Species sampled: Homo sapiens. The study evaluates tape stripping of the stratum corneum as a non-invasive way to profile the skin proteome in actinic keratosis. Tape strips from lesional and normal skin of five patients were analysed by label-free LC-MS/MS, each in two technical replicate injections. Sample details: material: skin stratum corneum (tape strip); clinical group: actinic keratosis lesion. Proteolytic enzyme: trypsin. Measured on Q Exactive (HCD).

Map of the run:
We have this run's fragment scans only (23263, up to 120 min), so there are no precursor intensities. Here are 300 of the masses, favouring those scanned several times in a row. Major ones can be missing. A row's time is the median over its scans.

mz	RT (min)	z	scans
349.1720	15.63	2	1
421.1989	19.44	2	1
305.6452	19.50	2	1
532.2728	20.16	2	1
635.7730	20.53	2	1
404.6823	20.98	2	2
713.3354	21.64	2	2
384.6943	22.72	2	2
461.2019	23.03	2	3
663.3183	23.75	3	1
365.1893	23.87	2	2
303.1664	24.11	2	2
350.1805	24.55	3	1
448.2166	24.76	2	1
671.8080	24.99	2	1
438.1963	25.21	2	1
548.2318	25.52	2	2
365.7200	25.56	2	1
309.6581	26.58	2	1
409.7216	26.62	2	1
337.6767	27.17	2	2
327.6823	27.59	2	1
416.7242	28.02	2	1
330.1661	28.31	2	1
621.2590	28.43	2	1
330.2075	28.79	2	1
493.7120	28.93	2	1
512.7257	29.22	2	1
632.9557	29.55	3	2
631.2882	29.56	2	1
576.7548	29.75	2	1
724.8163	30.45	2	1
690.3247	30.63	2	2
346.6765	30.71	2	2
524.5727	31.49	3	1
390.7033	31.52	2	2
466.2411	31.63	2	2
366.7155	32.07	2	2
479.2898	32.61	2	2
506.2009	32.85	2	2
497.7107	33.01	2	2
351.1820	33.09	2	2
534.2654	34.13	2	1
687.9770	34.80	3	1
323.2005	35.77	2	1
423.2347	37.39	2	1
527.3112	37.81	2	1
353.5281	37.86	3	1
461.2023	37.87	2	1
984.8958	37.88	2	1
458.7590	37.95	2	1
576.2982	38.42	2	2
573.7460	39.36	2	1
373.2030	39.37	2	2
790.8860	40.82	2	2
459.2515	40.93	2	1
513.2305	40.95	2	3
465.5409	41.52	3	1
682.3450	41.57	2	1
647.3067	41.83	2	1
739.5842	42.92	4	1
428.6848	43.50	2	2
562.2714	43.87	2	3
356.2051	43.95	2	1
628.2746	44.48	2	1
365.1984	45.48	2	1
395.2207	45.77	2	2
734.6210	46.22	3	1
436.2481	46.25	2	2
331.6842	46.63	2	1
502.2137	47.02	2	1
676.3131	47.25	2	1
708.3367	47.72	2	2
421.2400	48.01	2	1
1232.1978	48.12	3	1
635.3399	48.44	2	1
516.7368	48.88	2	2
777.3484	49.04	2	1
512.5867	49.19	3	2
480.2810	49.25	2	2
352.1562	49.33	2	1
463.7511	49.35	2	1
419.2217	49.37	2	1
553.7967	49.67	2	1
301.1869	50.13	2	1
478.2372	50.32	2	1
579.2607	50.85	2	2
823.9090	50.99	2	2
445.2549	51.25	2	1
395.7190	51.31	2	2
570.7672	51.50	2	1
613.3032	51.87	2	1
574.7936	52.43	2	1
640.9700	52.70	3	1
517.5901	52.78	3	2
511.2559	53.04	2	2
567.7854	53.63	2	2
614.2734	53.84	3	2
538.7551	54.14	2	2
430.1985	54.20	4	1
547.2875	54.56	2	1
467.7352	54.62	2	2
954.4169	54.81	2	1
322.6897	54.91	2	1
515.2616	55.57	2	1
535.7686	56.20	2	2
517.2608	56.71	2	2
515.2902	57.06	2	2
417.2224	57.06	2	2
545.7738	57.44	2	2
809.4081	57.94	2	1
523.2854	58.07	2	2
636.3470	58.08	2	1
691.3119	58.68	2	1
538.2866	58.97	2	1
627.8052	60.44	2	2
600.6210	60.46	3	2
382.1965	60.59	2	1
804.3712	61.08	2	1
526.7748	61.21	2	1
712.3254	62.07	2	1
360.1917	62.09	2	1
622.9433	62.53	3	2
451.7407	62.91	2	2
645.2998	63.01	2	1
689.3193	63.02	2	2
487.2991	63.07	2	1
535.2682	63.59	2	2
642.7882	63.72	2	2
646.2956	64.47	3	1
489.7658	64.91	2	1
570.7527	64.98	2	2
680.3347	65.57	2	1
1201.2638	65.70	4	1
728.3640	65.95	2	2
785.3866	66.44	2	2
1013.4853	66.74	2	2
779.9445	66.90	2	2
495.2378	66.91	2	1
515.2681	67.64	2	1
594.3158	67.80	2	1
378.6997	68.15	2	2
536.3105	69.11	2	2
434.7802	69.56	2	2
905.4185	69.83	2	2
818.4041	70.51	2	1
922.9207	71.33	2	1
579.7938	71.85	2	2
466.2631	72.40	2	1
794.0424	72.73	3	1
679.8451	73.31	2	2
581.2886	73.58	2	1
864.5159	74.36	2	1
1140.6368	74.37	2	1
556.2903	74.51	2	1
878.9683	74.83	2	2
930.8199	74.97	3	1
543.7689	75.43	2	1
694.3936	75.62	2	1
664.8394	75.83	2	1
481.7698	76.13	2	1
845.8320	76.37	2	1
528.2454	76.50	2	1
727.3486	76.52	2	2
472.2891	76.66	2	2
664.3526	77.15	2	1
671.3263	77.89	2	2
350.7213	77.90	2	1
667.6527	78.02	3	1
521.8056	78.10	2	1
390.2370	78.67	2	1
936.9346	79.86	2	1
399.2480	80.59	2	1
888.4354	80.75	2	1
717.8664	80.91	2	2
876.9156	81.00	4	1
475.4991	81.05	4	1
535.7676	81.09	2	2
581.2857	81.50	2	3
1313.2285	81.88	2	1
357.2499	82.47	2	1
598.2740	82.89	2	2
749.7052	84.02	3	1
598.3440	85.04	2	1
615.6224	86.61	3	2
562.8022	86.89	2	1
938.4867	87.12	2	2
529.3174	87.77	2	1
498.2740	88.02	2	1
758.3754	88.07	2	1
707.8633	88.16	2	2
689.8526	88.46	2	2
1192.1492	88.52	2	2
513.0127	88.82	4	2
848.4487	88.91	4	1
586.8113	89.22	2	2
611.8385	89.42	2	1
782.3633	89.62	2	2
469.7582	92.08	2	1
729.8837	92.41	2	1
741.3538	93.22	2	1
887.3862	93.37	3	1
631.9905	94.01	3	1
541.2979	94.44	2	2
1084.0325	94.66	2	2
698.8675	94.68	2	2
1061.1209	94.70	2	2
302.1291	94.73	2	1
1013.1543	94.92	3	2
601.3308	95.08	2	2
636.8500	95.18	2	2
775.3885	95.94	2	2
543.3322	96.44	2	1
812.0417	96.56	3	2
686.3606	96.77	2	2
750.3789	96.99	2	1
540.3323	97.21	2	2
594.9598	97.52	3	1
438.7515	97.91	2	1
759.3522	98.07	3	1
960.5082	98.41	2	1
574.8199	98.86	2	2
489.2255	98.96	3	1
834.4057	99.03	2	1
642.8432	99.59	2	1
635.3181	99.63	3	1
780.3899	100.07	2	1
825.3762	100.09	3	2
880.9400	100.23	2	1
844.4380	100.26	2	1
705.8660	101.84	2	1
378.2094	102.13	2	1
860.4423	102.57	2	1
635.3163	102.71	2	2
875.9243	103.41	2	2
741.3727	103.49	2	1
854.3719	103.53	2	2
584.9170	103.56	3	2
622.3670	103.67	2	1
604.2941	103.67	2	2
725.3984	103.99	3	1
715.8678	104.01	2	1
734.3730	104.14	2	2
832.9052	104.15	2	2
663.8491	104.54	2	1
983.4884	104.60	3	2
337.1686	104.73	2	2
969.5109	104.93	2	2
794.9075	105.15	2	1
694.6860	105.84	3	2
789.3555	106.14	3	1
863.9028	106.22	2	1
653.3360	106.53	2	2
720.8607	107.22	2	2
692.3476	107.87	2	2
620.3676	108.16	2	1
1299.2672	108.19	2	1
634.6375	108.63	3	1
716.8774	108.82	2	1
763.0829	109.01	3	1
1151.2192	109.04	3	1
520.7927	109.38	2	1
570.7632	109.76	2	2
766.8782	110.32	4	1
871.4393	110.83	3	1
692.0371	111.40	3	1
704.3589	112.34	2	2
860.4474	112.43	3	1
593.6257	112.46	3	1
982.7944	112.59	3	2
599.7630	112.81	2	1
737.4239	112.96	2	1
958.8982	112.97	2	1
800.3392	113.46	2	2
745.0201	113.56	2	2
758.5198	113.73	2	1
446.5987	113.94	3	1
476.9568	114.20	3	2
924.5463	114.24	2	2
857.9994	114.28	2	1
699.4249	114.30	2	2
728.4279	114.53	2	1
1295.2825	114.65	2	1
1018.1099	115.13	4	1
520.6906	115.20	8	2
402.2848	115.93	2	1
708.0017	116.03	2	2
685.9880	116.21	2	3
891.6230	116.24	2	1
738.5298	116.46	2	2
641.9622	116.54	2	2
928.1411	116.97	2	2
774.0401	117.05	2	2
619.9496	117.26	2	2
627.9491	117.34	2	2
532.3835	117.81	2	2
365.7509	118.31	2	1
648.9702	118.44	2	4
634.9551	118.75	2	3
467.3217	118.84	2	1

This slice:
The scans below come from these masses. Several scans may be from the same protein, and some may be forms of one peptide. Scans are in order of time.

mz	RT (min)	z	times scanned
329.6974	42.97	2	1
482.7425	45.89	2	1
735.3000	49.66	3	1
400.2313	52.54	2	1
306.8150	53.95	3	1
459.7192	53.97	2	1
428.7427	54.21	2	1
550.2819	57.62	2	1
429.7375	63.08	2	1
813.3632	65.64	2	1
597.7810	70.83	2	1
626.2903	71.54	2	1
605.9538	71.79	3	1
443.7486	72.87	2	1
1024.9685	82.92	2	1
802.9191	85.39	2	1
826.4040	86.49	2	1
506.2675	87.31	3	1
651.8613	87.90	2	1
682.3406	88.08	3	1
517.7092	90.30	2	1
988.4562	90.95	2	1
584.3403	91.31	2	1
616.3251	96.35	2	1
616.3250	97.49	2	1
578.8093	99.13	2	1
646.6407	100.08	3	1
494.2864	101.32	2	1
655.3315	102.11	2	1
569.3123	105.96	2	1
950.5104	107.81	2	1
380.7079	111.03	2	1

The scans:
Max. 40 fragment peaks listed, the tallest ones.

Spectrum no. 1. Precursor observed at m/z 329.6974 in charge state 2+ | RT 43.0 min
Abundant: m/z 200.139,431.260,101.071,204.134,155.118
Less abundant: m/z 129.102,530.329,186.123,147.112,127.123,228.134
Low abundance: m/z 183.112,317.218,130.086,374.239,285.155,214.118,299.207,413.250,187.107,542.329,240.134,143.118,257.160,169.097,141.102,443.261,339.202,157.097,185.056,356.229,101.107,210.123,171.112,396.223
Ion assignments: 101.07 (a1), 101.11 (immonium K), 129.10 (y1-H2O), 130.09 (y1-NH3), 143.12 (int. GL-CO), 147.11 (y1), 157.10 (int. VG), 171.11 (int. GL), 186.12 (y2-H2O), 187.11 (y2-NH3), 200.14 (a2), 204.13 (y2), 210.12 (b2-H2O), 214.12 (int. VGG), 228.13 (b2), 257.16 (a3), 285.16 (b3), 299.21 (y3-H2O), 317.22 (y3), 356.23 (y4-H2O), 374.24 (y4), 431.26 (y5), 530.33 (y6)
Putative peptide: [+57.0215]-AVGGLGK (prob. 90%)

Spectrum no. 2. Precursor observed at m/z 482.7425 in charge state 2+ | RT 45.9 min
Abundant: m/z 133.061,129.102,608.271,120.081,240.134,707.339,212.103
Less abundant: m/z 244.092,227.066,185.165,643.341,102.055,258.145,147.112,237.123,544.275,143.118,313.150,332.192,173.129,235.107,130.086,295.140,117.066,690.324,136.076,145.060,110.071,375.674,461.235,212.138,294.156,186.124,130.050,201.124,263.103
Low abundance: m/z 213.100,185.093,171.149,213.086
Ion assignments: 102.06 (immonium E), 117.07 (a2), 129.10 (y1-H2O), 130.09 (y1-NH3), 145.06 (b2), 147.11 (y1), 240.13 (b3-H2O), 258.15 (b3), 332.19 (y3), 461.24 (y4), 544.28 (y5-CH4SO), 608.27 (y5), 643.34 (y6-CH4SO), 707.34 (y6)
Putative peptide: GSLVM[+15.9949]EGQK (prob. 99%)

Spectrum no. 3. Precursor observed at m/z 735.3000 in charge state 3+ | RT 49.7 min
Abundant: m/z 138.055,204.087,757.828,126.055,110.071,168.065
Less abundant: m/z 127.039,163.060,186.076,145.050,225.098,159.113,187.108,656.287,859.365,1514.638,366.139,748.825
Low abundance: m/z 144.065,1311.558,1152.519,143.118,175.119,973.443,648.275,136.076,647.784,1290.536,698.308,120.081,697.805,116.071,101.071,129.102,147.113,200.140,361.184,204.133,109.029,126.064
Ion assignments: 110.07 (immonium H), 120.08 (immonium F), 136.08 (immonium Y), 138.06 (ox HexNAc fragment), 144.07 (ox HexNAc fragment), 168.07 (ox HexNAc-2H2O), 175.12 (y1), 186.08 (ox HexNAc-H2O), 204.09 (ox HexNAc), 225.10 (b2), 361.18 (y3), 366.14 (ox HexHexNAc), 656.29 (Y0^2), 757.83 (Y1^2), 859.37 (Y2^2), 973.44 (y9), 1311.56 (Y0), 1514.64 (Y1)
Putative peptide: HSN[+892.3172]GSYSAFGER (prob. 90%)

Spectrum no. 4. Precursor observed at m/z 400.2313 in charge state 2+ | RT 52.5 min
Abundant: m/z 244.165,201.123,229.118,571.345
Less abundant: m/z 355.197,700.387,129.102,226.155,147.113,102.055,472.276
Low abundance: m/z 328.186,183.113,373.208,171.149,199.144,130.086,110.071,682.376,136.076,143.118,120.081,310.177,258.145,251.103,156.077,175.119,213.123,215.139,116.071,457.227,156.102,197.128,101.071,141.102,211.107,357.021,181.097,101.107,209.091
Ion assignments: 101.11 (immonium K), 102.06 (immonium E), 129.10 (y1-H2O), 130.09 (y1-NH3), 147.11 (y1), 171.15 (int. VV-CO), 199.14 (int. VV), 201.12 (a2), 211.11 (b2-H2O), 226.16 (y2-H2O), 229.12 (b2), 244.17 (y2), 310.18 (b3-H2O), 328.19 (b3), 355.20 (y3-H2O), 373.21 (y3), 457.23 (int. EVVE), 472.28 (y4), 571.35 (y5), 682.38 (y6-H2O), 700.39 (y6)
Putative peptide: VEVVEPK (prob. 99%)

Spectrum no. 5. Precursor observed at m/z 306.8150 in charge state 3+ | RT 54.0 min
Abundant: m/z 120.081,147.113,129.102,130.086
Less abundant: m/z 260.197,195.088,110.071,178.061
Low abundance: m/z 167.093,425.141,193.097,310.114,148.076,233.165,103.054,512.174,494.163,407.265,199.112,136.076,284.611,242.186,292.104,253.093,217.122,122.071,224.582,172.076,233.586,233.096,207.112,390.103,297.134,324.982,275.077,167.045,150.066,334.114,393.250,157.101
Ion assignments: 110.07 (immonium H), 120.08 (immonium F), 129.10 (y1-H2O), 130.09 (y1-NH3), 147.11 (y1), 167.09 (a2), 195.09 (b2), 242.19 (y2-H2O), 253.09 (int. HD), 260.20 (y2), 292.10 (b3-H2O), 310.11 (b3), 407.27 (y3), 425.14 (b4), 494.16 (b5-H2O), 512.17 (b5)
Putative peptide: GHDDSFLK (prob. 99%)

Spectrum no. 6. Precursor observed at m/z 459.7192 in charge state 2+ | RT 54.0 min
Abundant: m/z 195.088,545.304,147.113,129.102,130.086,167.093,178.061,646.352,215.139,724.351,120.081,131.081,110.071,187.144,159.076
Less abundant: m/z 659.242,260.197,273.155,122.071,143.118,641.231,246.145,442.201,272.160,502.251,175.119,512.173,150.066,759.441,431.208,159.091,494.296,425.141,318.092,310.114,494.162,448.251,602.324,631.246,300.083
Same neutral mass as scan 5, in a different charge state and at about the same time. Recurring here: scan 5's b2, b3, b4, b5, y1 and y2.
Ion assignments: 110.07 (immonium H), 120.08 (immonium F), 129.10 (y1-H2O), 130.09 (y1-NH3), 147.11 (y1), 167.09 (a2), 195.09 (b2), 260.20 (y2), 300.08 (int. DDS-H2O), 310.11 (b3), 318.09 (int. DDS), 425.14 (b4), 431.21 (y7^2), 494.16 (b5-H2O), 494.30 (y4), 512.17 (b5), 631.25 (a6), 641.23 (b6-H2O), 659.24 (b6), 724.35 (y6)
Putative peptide: GHDDSFLK (prob. 99%)

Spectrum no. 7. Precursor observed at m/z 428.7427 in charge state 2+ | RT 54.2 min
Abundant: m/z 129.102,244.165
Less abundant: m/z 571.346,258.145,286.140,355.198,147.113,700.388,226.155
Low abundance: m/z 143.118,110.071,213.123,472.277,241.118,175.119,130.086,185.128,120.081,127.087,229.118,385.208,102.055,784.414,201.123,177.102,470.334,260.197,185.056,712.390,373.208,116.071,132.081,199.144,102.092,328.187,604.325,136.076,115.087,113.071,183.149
Relative to scan 4, the neutral mass is about 57.02 Da heavier. Shared peaks include scan 4's y1, y2, y3, y4, y5 and y6. Moved by the same mass: scan 4's b2 to 286.14, b3 to 385.21.
Ion assignments: 102.06 (immonium E), 129.10 (a1), 130.09 (y1-NH3), 147.11 (y1), 199.14 (int. VV), 201.12 (int. EV-CO), 226.16 (y2-H2O), 229.12 (int. EV), 244.17 (y2), 258.15 (a2), 286.14 (b2), 328.19 (int. EVV), 355.20 (y3-H2O), 373.21 (y3), 385.21 (b3), 472.28 (y4), 571.35 (y5), 700.39 (y6)
Putative peptide: [+57.0215]-VEVVEPK (prob. 90%)

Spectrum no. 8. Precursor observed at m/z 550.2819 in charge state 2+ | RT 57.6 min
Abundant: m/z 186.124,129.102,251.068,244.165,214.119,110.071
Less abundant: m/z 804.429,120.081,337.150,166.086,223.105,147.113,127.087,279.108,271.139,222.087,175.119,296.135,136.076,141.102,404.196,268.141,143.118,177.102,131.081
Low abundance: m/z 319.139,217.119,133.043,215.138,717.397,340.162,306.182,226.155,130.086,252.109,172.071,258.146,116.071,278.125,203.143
Ion assignments: 110.07 (immonium H), 129.10 (y1-H2O), 130.09 (y1-NH3), 131.08 (a1), 133.04 (immonium C(cam)), 147.11 (y1), 226.16 (y2-H2O), 244.17 (y2), 268.14 (a2), 278.13 (b2-H2O), 296.14 (b2), 404.20 (y3), 717.40 (y6), 804.43 (y7)
Putative peptide: [+57.0215]-THSSLLC[+57.0215]PK (prob. 55%); alternatively TH[+57.0215]SSLLC[+57.0215]PK (prob. 20%)
The site of the modification is ambiguous.

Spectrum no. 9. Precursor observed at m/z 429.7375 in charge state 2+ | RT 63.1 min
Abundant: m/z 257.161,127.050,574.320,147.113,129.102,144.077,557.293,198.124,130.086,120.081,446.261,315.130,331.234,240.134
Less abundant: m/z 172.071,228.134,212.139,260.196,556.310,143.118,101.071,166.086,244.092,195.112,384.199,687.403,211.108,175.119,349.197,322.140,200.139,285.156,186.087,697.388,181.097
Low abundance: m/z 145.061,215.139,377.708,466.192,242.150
Ion assignments: 101.07 (immonium Q), 129.10 (y1-H2O), 130.09 (y1-NH3), 144.08 (a1), 147.11 (y1), 172.07 (b1), 242.15 (int. IQ), 244.09 (int. QD), 257.16 (a2), 260.20 (y2), 285.16 (b2), 315.13 (int. QDA), 331.23 (y3), 446.26 (y4), 556.31 (y5-H2O), 557.29 (y5-NH3), 574.32 (y5), 687.40 (y6)
Putative peptide: [+57.0215]-NIQDALK (prob. 90%)

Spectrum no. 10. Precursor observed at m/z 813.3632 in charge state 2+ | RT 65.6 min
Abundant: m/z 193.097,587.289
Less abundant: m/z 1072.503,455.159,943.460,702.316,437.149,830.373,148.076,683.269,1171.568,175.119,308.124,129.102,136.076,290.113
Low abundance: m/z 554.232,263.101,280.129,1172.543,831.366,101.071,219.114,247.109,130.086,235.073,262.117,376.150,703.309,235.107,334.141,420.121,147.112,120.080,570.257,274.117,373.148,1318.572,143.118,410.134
Ion assignments: 101.07 (immonium Q), 136.08 (immonium Y), 175.12 (y1), 193.10 (a1), 219.11 (int. M[+15.9949]V-CO), 235.07 (int. SM[+15.9949]), 247.11 (int. M[+15.9949]V), 280.13 (a2), 290.11 (b2-H2O), 308.12 (b2), 334.14 (int. SM[+15.9949]V), 376.15 (int. M[+15.9949]VE), 437.15 (b3-H2O), 455.16 (b3), 554.23 (b4), 570.26 (y5-NH3), 587.29 (y5), 683.27 (b5), 702.32 (y6), 830.37 (y7), 943.46 (y8), 1072.50 (y9), 1171.57 (y10)
Putative peptide: [+57.0215]-YSM[+15.9949]VELQDPNSNR (prob. 75%)

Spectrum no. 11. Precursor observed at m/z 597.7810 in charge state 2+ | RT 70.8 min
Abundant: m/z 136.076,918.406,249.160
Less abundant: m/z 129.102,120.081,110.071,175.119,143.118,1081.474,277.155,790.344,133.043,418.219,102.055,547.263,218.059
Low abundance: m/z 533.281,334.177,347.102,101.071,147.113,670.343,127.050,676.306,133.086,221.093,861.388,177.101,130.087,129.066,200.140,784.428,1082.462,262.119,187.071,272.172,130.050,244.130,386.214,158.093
Ion assignments: 101.07 (int. GA-CO), 102.06 (immonium E), 129.07 (int. GA), 136.08 (immonium Y), 158.09 (y1-NH3), 175.12 (y1), 187.07 (int. EG), 221.09 (int. YG), 249.16 (a2), 277.16 (b2), 334.18 (b3), 418.22 (y3), 547.26 (y4), 676.31 (y5), 790.34 (y6), 861.39 (y7), 918.41 (y8), 1081.47 (y9)
Putative peptide: LYGANEEGWR (prob. 99%)

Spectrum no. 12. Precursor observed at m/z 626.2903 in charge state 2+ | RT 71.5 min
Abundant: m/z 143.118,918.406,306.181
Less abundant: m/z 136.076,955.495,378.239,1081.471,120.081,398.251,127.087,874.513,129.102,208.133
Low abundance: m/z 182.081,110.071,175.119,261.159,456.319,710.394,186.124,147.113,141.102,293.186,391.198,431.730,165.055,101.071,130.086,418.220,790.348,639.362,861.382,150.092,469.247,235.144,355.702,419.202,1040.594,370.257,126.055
Against scan 11, this peptide measures about 57.02 Da heavier. Recurring here: scan 11's y1, y3, y6, y7, y8 and y9. Moved by the same mass: that scan's b3 to 391.20.
Ion assignments: 136.08 (immonium Y), 143.12 (a1), 175.12 (y1), 306.18 (a2), 391.20 (b3), 418.22 (y3), 790.35 (y6), 861.38 (y7), 918.41 (y8), 1081.47 (y9)
Putative peptide: [+57.0215]-LYGANEEGWR (prob. 85%)

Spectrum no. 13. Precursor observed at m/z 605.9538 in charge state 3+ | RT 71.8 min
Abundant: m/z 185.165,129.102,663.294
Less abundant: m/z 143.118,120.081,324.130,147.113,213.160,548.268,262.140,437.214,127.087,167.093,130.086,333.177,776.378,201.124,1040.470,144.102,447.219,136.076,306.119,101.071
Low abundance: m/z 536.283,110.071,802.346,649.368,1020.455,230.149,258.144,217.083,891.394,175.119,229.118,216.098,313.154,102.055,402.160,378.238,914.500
Ion assignments: 102.06 (immonium E), 110.07 (immonium H), 129.10 (y1-H2O), 130.09 (y1-NH3), 147.11 (y1), 167.09 (y3^2), 185.17 (a2), 201.12 (int. DL-CO), 213.16 (b2), 216.10 (int. TN), 217.08 (int. DT), 229.12 (int. DL), 262.14 (y2), 306.12 (int. EH[+57.0215]-H2O), 324.13 (int. EH[+57.0215]), 333.18 (y3), 402.16 (int. DTNA), 437.21 (int. IEH[+57.0215]), 447.22 (y4), 536.28 (b4), 548.27 (y5), 649.37 (b5), 663.29 (y6), 776.38 (y7), 802.35 (y13^2), 1020.46 (y9), 1040.47 (b8)
Putative peptide: VIEH[+57.0215]IM[+15.9949]EDLDTNADK (prob. 55%); alternatively VIE[+57.0215]HIM[+15.9949]EDLDTNADK (prob. 15%)
The site of the modification is ambiguous.

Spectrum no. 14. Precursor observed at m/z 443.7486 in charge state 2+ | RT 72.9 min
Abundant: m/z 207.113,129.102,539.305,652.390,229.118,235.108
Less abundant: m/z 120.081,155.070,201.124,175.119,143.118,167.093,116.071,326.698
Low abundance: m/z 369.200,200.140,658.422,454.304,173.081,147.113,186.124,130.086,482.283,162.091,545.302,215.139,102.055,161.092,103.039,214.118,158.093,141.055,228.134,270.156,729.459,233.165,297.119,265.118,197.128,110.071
Ion assignments: 110.07 (immonium H), 120.08 (immonium F), 158.09 (y1-NH3), 175.12 (y1), 207.11 (a2), 235.11 (b2), 270.16 (y4^2), 326.70 (y5^2), 369.20 (y2), 482.28 (y3), 539.31 (y4), 652.39 (y5)
Putative peptide: SFLGIH[+57.0215]R (prob. 90%)

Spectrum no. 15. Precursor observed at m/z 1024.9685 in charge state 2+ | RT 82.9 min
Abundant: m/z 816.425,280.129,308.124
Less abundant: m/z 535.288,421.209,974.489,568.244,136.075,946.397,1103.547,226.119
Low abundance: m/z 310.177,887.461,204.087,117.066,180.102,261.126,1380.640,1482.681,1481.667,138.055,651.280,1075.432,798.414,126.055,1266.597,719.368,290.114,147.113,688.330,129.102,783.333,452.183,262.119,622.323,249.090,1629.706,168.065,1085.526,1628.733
Ion assignments: 117.07 (a1), 129.10 (y1-H2O), 136.08 (immonium Y), 147.11 (y1), 226.12 (int. PQ), 249.09 (int. M[+15.9949]T), 261.13 (int. LM[+15.9949]), 280.13 (a2), 290.11 (b2-H2O), 308.12 (b2), 310.18 (y2), 421.21 (b3), 535.29 (y4), 568.24 (b4), 622.32 (y5), 651.28 (b5-H2O), 719.37 (y6), 783.33 (b6), 798.41 (y7-H2O), 816.43 (y7), 887.46 (y8), 946.40 (b7), 974.49 (y9), 1075.43 (b8), 1085.53 (y10-H2O), 1103.55 (y10), 1266.60 (y11), 1380.64 (y12), 1628.73 (y14)
Putative peptide: [+57.0215]-SYLM[+15.9949]TNYESAPPSPQYK (prob. 70%)

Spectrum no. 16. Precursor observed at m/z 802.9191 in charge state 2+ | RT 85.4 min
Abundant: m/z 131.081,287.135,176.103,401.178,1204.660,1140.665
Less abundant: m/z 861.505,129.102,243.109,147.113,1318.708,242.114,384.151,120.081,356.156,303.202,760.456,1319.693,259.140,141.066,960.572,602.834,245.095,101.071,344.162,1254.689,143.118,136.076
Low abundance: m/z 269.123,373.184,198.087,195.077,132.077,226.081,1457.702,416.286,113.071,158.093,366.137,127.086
Ion assignments: 101.07 (immonium Q), 129.10 (y1-H2O), 131.08 (a1), 147.11 (y1), 243.11 (int. QN), 245.10 (int. PM[+15.9949]), 259.14 (a2), 269.12 (b2-H2O), 287.14 (b2), 303.20 (y3), 344.16 (int. PM[+15.9949]V), 373.18 (a3), 384.15 (b3-NH3), 401.18 (b3), 416.29 (y4), 602.83 (y12^2), 760.46 (y8), 861.51 (y9), 960.57 (y10), 1140.67 (y12-CH4SO), 1204.66 (y12), 1318.71 (y13)
Putative peptide: [+57.0215]-TQNPM[+15.9949]VTGTSVLGVK (prob. 55%)

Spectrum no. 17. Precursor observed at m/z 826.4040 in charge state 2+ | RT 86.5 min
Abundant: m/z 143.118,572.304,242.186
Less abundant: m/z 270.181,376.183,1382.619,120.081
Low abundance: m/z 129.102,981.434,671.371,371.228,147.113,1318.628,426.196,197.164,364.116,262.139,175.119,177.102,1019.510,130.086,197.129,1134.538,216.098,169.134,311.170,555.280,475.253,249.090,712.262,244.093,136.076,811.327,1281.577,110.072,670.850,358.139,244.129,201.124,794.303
Ion assignments: 120.08 (immonium F), 129.10 (y1-H2O), 130.09 (y1-NH3), 143.12 (a1), 147.11 (y1), 169.13 (int. VP-CO), 197.13 (int. VP), 201.12 (int. VT), 242.19 (a2), 244.13 (y2-H2O), 249.09 (int. TM[+15.9949]), 262.14 (y2), 270.18 (b2), 311.17 (int. PVN), 364.12 (int. TM[+15.9949]D), 371.23 (b3), 376.18 (y3), 426.20 (int. PVND), 475.25 (y4), 555.28 (y5-NH3), 572.30 (y5), 671.37 (y6), 981.43 (b8), 1019.51 (y9), 1134.54 (y10), 1281.58 (y11), 1318.63 (y12-CH4SO), 1382.62 (y12)
Putative peptide: [+57.0215]-IVTM[+15.9949]DSNFVPVNDK (prob. 70%)

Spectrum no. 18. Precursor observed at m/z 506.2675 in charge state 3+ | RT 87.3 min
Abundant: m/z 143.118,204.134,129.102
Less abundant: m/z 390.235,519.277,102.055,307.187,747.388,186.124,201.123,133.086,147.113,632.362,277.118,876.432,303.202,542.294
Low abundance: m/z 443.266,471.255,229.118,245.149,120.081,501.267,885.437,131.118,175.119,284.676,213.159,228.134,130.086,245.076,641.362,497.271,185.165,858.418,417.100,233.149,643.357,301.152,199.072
Ion assignments: none
Putative peptide: unassigned

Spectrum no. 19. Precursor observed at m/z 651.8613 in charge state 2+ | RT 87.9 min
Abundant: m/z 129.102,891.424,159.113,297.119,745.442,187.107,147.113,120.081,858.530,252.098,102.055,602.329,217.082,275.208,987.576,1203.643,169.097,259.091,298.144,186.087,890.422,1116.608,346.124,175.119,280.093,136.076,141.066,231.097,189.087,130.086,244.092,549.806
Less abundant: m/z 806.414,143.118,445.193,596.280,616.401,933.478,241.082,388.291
Ion assignments: 102.06 (immonium E), 129.10 (y1-H2O), 130.09 (y1-NH3), 147.11 (y1), 159.11 (a2), 169.10 (b2-H2O), 187.11 (b2), 189.09 (int. SE-CO), 217.08 (int. SE), 231.10 (int. EE-CO), 241.08 (int. EE-H2O), 259.09 (int. EE), 275.21 (y2), 298.14 (b3-H2O), 346.12 (int. SEE), 388.29 (y3), 445.19 (b4), 549.81 (y9-H2O^2), 602.33 (y10^2), 616.40 (y5), 745.44 (y6), 858.53 (y7), 987.58 (y8), 1116.61 (y9), 1203.64 (y10)
Putative peptide: VSEEIEDIIKK (prob. 99%)

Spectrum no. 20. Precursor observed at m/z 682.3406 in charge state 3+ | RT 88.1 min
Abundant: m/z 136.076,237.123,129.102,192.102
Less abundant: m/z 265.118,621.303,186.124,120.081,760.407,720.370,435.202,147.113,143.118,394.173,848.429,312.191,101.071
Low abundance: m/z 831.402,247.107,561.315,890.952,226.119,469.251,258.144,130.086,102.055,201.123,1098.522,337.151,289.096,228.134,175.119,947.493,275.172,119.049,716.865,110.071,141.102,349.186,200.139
Ion assignments: 101.07 (immonium Q), 129.10 (y1-H2O), 130.09 (y1-NH3), 136.08 (immonium Y), 147.11 (y1), 186.12 (int. GK), 200.14 (int. VQ-CO), 228.13 (int. VQ), 237.12 (a2), 247.11 (b2-H2O), 258.14 (y2-NH3), 265.12 (b2), 275.17 (y2), 289.10 (int. C[+57.0215]Q), 349.19 (int. YGK), 435.20 (y3), 621.30 (y5), 716.87 (y13^2), 720.37 (y6), 831.40 (y7-NH3), 848.43 (y7), 890.95 (y16^2), 947.49 (y8), 1098.52 (b10)
Putative peptide: YTYGKPM[+15.9949]LGAVQVSVC[+57.0215]QK (prob. 90%)

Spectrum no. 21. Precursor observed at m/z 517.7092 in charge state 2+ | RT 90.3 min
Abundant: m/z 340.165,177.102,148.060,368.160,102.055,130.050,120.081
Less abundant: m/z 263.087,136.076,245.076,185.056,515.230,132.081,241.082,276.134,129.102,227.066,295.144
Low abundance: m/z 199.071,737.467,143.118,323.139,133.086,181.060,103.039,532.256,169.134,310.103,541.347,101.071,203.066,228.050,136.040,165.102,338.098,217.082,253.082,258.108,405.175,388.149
Ion assignments: 101.07 (immonium Q), 102.06 (immonium E), 120.08 (immonium F), 130.05 (y1-H2O), 136.08 (immonium Y), 148.06 (y1), 177.10 (a1), 245.08 (y2-H2O), 258.11 (int. QE), 263.09 (y2), 276.13 (int. FQ), 340.17 (a2), 368.16 (b2), 405.18 (int. FQE), 515.23 (b3)
Putative peptide: [+57.0215]-FYFQEDE (prob. 30%)

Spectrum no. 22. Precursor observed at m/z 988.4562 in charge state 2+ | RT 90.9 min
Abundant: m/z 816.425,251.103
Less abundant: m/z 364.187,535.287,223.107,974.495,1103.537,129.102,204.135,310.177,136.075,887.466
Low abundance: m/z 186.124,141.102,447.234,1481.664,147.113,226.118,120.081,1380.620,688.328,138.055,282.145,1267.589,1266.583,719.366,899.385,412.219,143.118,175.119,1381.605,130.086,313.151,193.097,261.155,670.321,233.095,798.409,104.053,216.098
Ion assignments: 104.05 (immonium M), 129.10 (y1-H2O), 130.09 (y1-NH3), 136.08 (immonium Y), 147.11 (y1), 216.10 (int. TN), 223.11 (a2), 226.12 (int. PQ), 233.10 (b2-H2O), 251.10 (b2), 282.15 (int. PPS), 310.18 (y2), 313.15 (int. SPQ), 364.19 (b3), 535.29 (y4), 670.32 (int. PPSPQY), 719.37 (y6), 798.41 (y7-H2O), 816.43 (y7), 887.47 (y8), 974.50 (y9), 1103.54 (y10)
Putative peptide: SYLMTNYESAPPSPQYK (prob. 99%)

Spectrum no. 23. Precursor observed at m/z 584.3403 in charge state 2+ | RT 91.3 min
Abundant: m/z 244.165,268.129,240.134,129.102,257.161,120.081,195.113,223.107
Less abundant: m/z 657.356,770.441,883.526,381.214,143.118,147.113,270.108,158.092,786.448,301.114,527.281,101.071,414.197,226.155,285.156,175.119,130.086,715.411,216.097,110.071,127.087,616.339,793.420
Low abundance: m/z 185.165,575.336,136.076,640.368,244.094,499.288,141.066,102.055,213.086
Ion assignments: 101.07 (immonium Q), 129.10 (y1-H2O), 130.09 (y1-NH3), 147.11 (y1), 158.09 (a1), 216.10 (int. DQ-CO), 226.16 (y2-H2O), 244.09 (int. DQ), 244.17 (y2), 257.16 (a2), 268.13 (b2-NH3), 285.16 (b2), 301.11 (int. GDQ), 381.21 (b3-NH3), 414.20 (int. LGDQ), 575.34 (precursor-H2O^2), 657.36 (y6), 770.44 (y7), 793.42 (b7-H2O), 883.53 (y8)
Putative peptide: [+57.0215]-QVLLGDQIPK (prob. 40%)

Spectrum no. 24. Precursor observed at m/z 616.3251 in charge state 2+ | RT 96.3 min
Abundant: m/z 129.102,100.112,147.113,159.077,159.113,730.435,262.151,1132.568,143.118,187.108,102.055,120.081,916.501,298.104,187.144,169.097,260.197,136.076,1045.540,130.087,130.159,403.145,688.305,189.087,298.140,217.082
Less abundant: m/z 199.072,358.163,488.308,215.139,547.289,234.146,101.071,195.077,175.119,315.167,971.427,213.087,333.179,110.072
Against scan 19, this peptide measures about 71.07 Da lighter. Shared peaks include scan 19's b2 and y1. Moved by the same mass: that scan's y8 to 916.50 (y7 here), y9 to 1045.54 (y8 here), y10 to 1132.57 (y9 here).
Ion assignments: 102.06 (immonium E), 129.10 (y1-H2O), 130.09 (y1-NH3), 147.11 (y1), 159.11 (a2), 169.10 (b2-H2O), 187.11 (b2), 260.20 (y2), 298.14 (b3-H2O), 358.16 (int. IED), 403.15 (int. SEE[+57.0215]), 488.31 (y4), 730.44 (y6), 916.50 (y7), 1045.54 (y8), 1132.57 (y9)
Putative peptide: VSEE[+57.0215]IEDIIK (prob. 90%)

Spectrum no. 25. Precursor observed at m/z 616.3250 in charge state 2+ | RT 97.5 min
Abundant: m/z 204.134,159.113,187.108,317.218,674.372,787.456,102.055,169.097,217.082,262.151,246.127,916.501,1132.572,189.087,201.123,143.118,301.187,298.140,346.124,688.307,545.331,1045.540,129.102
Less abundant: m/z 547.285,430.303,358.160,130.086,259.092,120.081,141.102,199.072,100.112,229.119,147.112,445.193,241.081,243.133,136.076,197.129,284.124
Ion assignments: none
Putative peptide: no peptide assigned

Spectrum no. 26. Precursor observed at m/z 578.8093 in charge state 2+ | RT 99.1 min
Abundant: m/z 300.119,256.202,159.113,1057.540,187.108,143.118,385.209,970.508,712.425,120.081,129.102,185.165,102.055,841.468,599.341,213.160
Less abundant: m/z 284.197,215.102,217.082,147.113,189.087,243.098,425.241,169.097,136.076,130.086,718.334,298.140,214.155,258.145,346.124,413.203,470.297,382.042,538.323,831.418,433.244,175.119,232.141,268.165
Relative to scan 24, this peptide measures about 75.03 Da lighter. Shared peaks include that scan's b2 and y1. Shifted by that mass: scan 24's y7 to 841.47, y8 to 970.51, y9 to 1057.54.
Ion assignments: 102.06 (immonium E), 129.10 (y1-H2O), 130.09 (y1-NH3), 147.11 (y1), 159.11 (a2), 169.10 (b2-H2O), 187.11 (b2), 298.14 (b3-H2O), 346.12 (int. SEE), 470.30 (y4), 599.34 (y5), 712.43 (y6), 841.47 (y7), 970.51 (y8), 1057.54 (y9)
Putative peptide: VSEEIED[-18.0106]IIK (prob. 85%)

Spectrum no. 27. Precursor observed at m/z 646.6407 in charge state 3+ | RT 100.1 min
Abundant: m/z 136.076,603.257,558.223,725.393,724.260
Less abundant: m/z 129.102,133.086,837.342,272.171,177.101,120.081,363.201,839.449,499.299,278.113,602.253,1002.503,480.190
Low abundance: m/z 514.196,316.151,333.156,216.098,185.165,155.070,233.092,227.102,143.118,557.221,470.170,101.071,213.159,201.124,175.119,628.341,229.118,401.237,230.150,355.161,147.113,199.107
Ion assignments: 101.07 (immonium Q), 120.08 (immonium F), 136.08 (immonium Y), 175.12 (y1), 177.10 (a1), 185.17 (int. LV-CO), 199.11 (int. PE-CO), 201.12 (int. DL-CO), 213.16 (int. LV), 227.10 (int. PE), 229.12 (int. DL), 272.17 (y2), 278.11 (int. YN), 333.16 (b2), 355.16 (int. PEQ), 363.20 (y6^2), 480.19 (b3), 499.30 (y4), 628.34 (y5), 724.26 (b5), 725.39 (y6), 837.34 (b6), 1002.50 (y8)
Putative peptide: [+57.0215]-FQM[+15.9949]EDLVYNPEQVPR (prob. 75%)

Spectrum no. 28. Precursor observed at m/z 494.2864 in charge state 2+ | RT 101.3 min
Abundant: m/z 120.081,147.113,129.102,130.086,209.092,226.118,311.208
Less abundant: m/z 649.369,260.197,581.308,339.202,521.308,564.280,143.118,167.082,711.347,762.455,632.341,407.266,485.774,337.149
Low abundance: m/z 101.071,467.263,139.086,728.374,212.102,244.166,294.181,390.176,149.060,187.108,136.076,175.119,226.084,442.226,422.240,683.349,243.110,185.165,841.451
Ion assignments: 101.07 (immonium Q), 120.08 (immonium F), 129.10 (y1-H2O), 130.09 (y1-NH3), 147.11 (y1), 209.09 (b2-NH3), 226.12 (b2), 243.11 (int. QN), 260.20 (y2), 311.21 (a3), 339.20 (b3), 390.18 (int. QNF), 407.27 (y3), 467.26 (b4), 485.77 (precursor-NH3^2), 521.31 (y4), 564.28 (b5-NH3), 581.31 (b5), 632.34 (y5-NH3), 649.37 (y5), 711.35 (b6-NH3), 728.37 (b6), 762.46 (y6), 841.45 (b7)
Putative peptide: KD[-18.0106]LQNFLK (prob. 90%)

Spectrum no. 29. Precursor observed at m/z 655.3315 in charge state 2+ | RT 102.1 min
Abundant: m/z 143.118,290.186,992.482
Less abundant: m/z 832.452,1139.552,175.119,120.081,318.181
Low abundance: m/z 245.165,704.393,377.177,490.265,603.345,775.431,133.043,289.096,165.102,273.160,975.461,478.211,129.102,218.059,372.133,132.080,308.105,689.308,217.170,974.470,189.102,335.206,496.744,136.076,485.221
Ion assignments: 120.08 (immonium F), 133.04 (immonium C(cam)), 143.12 (a1), 175.12 (y1), 218.06 (int. C[+57.0215]G), 289.10 (int. C[+57.0215]GA), 290.19 (a2), 308.11 (int. FC[+57.0215]), 318.18 (b2), 377.18 (y3), 478.21 (b3), 490.27 (y4), 496.74 (y9^2), 603.35 (y5), 689.31 (b6-H2O), 704.39 (y6), 775.43 (y7), 832.45 (y8), 974.47 (y9-H2O), 975.46 (y9-NH3), 992.48 (y9), 1139.55 (y10)
Putative peptide: [+57.0215]-LFC[+57.0215]GATLISDR (prob. 75%)

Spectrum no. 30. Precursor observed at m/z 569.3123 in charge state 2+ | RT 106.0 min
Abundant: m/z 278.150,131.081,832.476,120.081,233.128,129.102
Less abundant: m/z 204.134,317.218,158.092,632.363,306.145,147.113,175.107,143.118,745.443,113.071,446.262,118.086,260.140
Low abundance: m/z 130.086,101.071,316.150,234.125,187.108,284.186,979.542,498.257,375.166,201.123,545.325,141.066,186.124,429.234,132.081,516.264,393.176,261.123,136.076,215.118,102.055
Ion assignments: 102.06 (immonium E), 120.08 (immonium F), 129.10 (y1-H2O), 130.09 (y1-NH3), 131.08 (a1), 147.11 (y1), 186.12 (y2-H2O), 187.11 (y2-NH3), 201.12 (int. SL), 204.13 (y2), 278.15 (a2), 306.15 (b2), 316.15 (int. SVE), 317.22 (y3), 375.17 (b3-H2O), 393.18 (b3), 429.23 (y4-NH3), 446.26 (y4), 545.33 (y5), 632.36 (y6), 745.44 (y7), 832.48 (y8), 979.54 (y9)
Putative peptide: [+57.0215]-TFSLSVEIGK (prob. 80%)

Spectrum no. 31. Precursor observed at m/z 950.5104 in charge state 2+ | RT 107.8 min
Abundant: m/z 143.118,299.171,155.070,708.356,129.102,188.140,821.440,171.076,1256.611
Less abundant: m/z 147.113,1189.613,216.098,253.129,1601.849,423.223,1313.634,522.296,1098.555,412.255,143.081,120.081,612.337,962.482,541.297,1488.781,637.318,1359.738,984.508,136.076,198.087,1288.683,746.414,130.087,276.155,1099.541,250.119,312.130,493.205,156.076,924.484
Ion assignments: 129.10 (y1-H2O), 130.09 (y1-NH3), 143.12 (a1), 147.11 (y1), 299.17 (b2), 412.26 (b3), 541.30 (b4), 612.34 (b5), 746.41 (y6), 962.48 (y8), 1189.61 (y10), 1288.68 (y11), 1359.74 (y12), 1488.78 (y13), 1601.85 (y14)
Putative peptide: [+57.0215]-LQLEAVNITDLSENRK (prob. 70%)

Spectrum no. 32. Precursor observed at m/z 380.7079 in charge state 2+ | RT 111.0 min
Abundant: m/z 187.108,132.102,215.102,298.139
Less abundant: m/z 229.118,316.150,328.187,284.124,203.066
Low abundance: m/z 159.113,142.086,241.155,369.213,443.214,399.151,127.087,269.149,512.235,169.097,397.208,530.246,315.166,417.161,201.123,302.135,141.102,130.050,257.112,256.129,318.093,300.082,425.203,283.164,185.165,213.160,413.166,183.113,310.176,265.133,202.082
Ion assignments: 132.10 (y1), 187.11 (a2), 201.12 (int. LD-CO), 203.07 (int. DS), 213.16 (y2-H2O), 215.10 (b2), 229.12 (int. LD), 284.12 (int. DSV-H2O), 298.14 (int. LDS-H2O), 302.14 (int. DSV), 310.18 (b3-H2O), 316.15 (int. LDS), 328.19 (b3), 425.20 (b4-H2O), 443.21 (b4), 512.24 (b5-H2O), 530.25 (b5)
Putative peptide: DVLDSVL (prob. 95%)

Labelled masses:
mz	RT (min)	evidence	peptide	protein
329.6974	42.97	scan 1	[+57.0215]-AVGGLGK	DCD
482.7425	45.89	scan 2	GSLVM[+15.9949]EGQK	A2ML1
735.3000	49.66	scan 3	HSN[+892.3172]GSYSAFGER	A2ML1
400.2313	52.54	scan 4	VEVVEPK	A2ML1
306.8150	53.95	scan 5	GHDDSFLK	A2ML1
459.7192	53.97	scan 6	GHDDSFLK	A2ML1
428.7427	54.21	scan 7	[+57.0215]-VEVVEPK	A2ML1
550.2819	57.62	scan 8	[+57.0215]-THSSLLC[+57.0215]PK (uncertain)	A2ML1, if the peptide is right
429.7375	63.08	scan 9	[+57.0215]-NIQDALK	A2ML1
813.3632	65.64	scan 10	[+57.0215]-YSM[+15.9949]VELQDPNSNR (uncertain)	A2ML1, if the peptide is right
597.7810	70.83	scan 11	LYGANEEGWR	CTSV
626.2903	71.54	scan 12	[+57.0215]-LYGANEEGWR	CTSV
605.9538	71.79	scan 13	VIEH[+57.0215]IM[+15.9949]EDLDTNADK (uncertain)	S100A9, if the peptide is right
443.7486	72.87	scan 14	SFLGIH[+57.0215]R	A2ML1
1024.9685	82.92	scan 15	[+57.0215]-SYLM[+15.9949]TNYESAPPSPQYK (uncertain)	GGCT, if the peptide is right
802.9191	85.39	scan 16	[+57.0215]-TQNPM[+15.9949]VTGTSVLGVK (uncertain)	PSMB4, if the peptide is right
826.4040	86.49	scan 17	[+57.0215]-IVTM[+15.9949]DSNFVPVNDK (uncertain)	A2ML1, if the peptide is right
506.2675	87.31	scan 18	no label	-
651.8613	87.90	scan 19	VSEEIEDIIKK	GGCT
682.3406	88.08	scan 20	YTYGKPM[+15.9949]LGAVQVSVC[+57.0215]QK	A2ML1
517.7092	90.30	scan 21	[+57.0215]-FYFQEDE (only a guess)	IL1RN, if the peptide is right
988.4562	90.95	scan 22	SYLMTNYESAPPSPQYK	GGCT
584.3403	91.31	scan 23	[+57.0215]-QVLLGDQIPK (only a guess)	PSMB6, if the peptide is right
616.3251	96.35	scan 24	VSEE[+57.0215]IEDIIK	GGCT
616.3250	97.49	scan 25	no label	-
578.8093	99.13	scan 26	VSEEIED[-18.0106]IIK	GGCT
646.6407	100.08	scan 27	[+57.0215]-FQM[+15.9949]EDLVYNPEQVPR (uncertain)	A2ML1, if the peptide is right
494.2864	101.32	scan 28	KD[-18.0106]LQNFLK	S100A9
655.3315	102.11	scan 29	[+57.0215]-LFC[+57.0215]GATLISDR (uncertain)	KLK9, if the peptide is right
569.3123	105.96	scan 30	[+57.0215]-TFSLSVEIGK (uncertain)	A2ML1, if the peptide is right
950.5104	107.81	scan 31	[+57.0215]-LQLEAVNITDLSENRK (uncertain)	IL1RN, if the peptide is right
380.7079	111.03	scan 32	DVLDSVL	DCD

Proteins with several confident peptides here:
- Scans 1 and 32: 2 peptides of Dermcidin (DCD, P81605). These scans cover residues 76-82 and 104-110 of its 110 residues.
- Scans 2, 3, 4, 5, 6, 7, 9, 14 and 20: 7 peptides of Alpha-2-macroglobulin-like protein 1 (A2ML1, A8K2U0). These scans cover residues 221-227, 244-261, 365-372, 451-457, 497-505, 1018-1029 and 1058-1064 of its 1454 residues. Scans 8, 10, 17, 27 and 30 may belong here too.
- Scans 19, 22, 24 and 26: 3 peptides of Gamma-glutamylcyclotransferase (GGCT, O75223). These scans cover residues 124-140 and 172-182 of its 188 residues. Scan 15 may belong here too.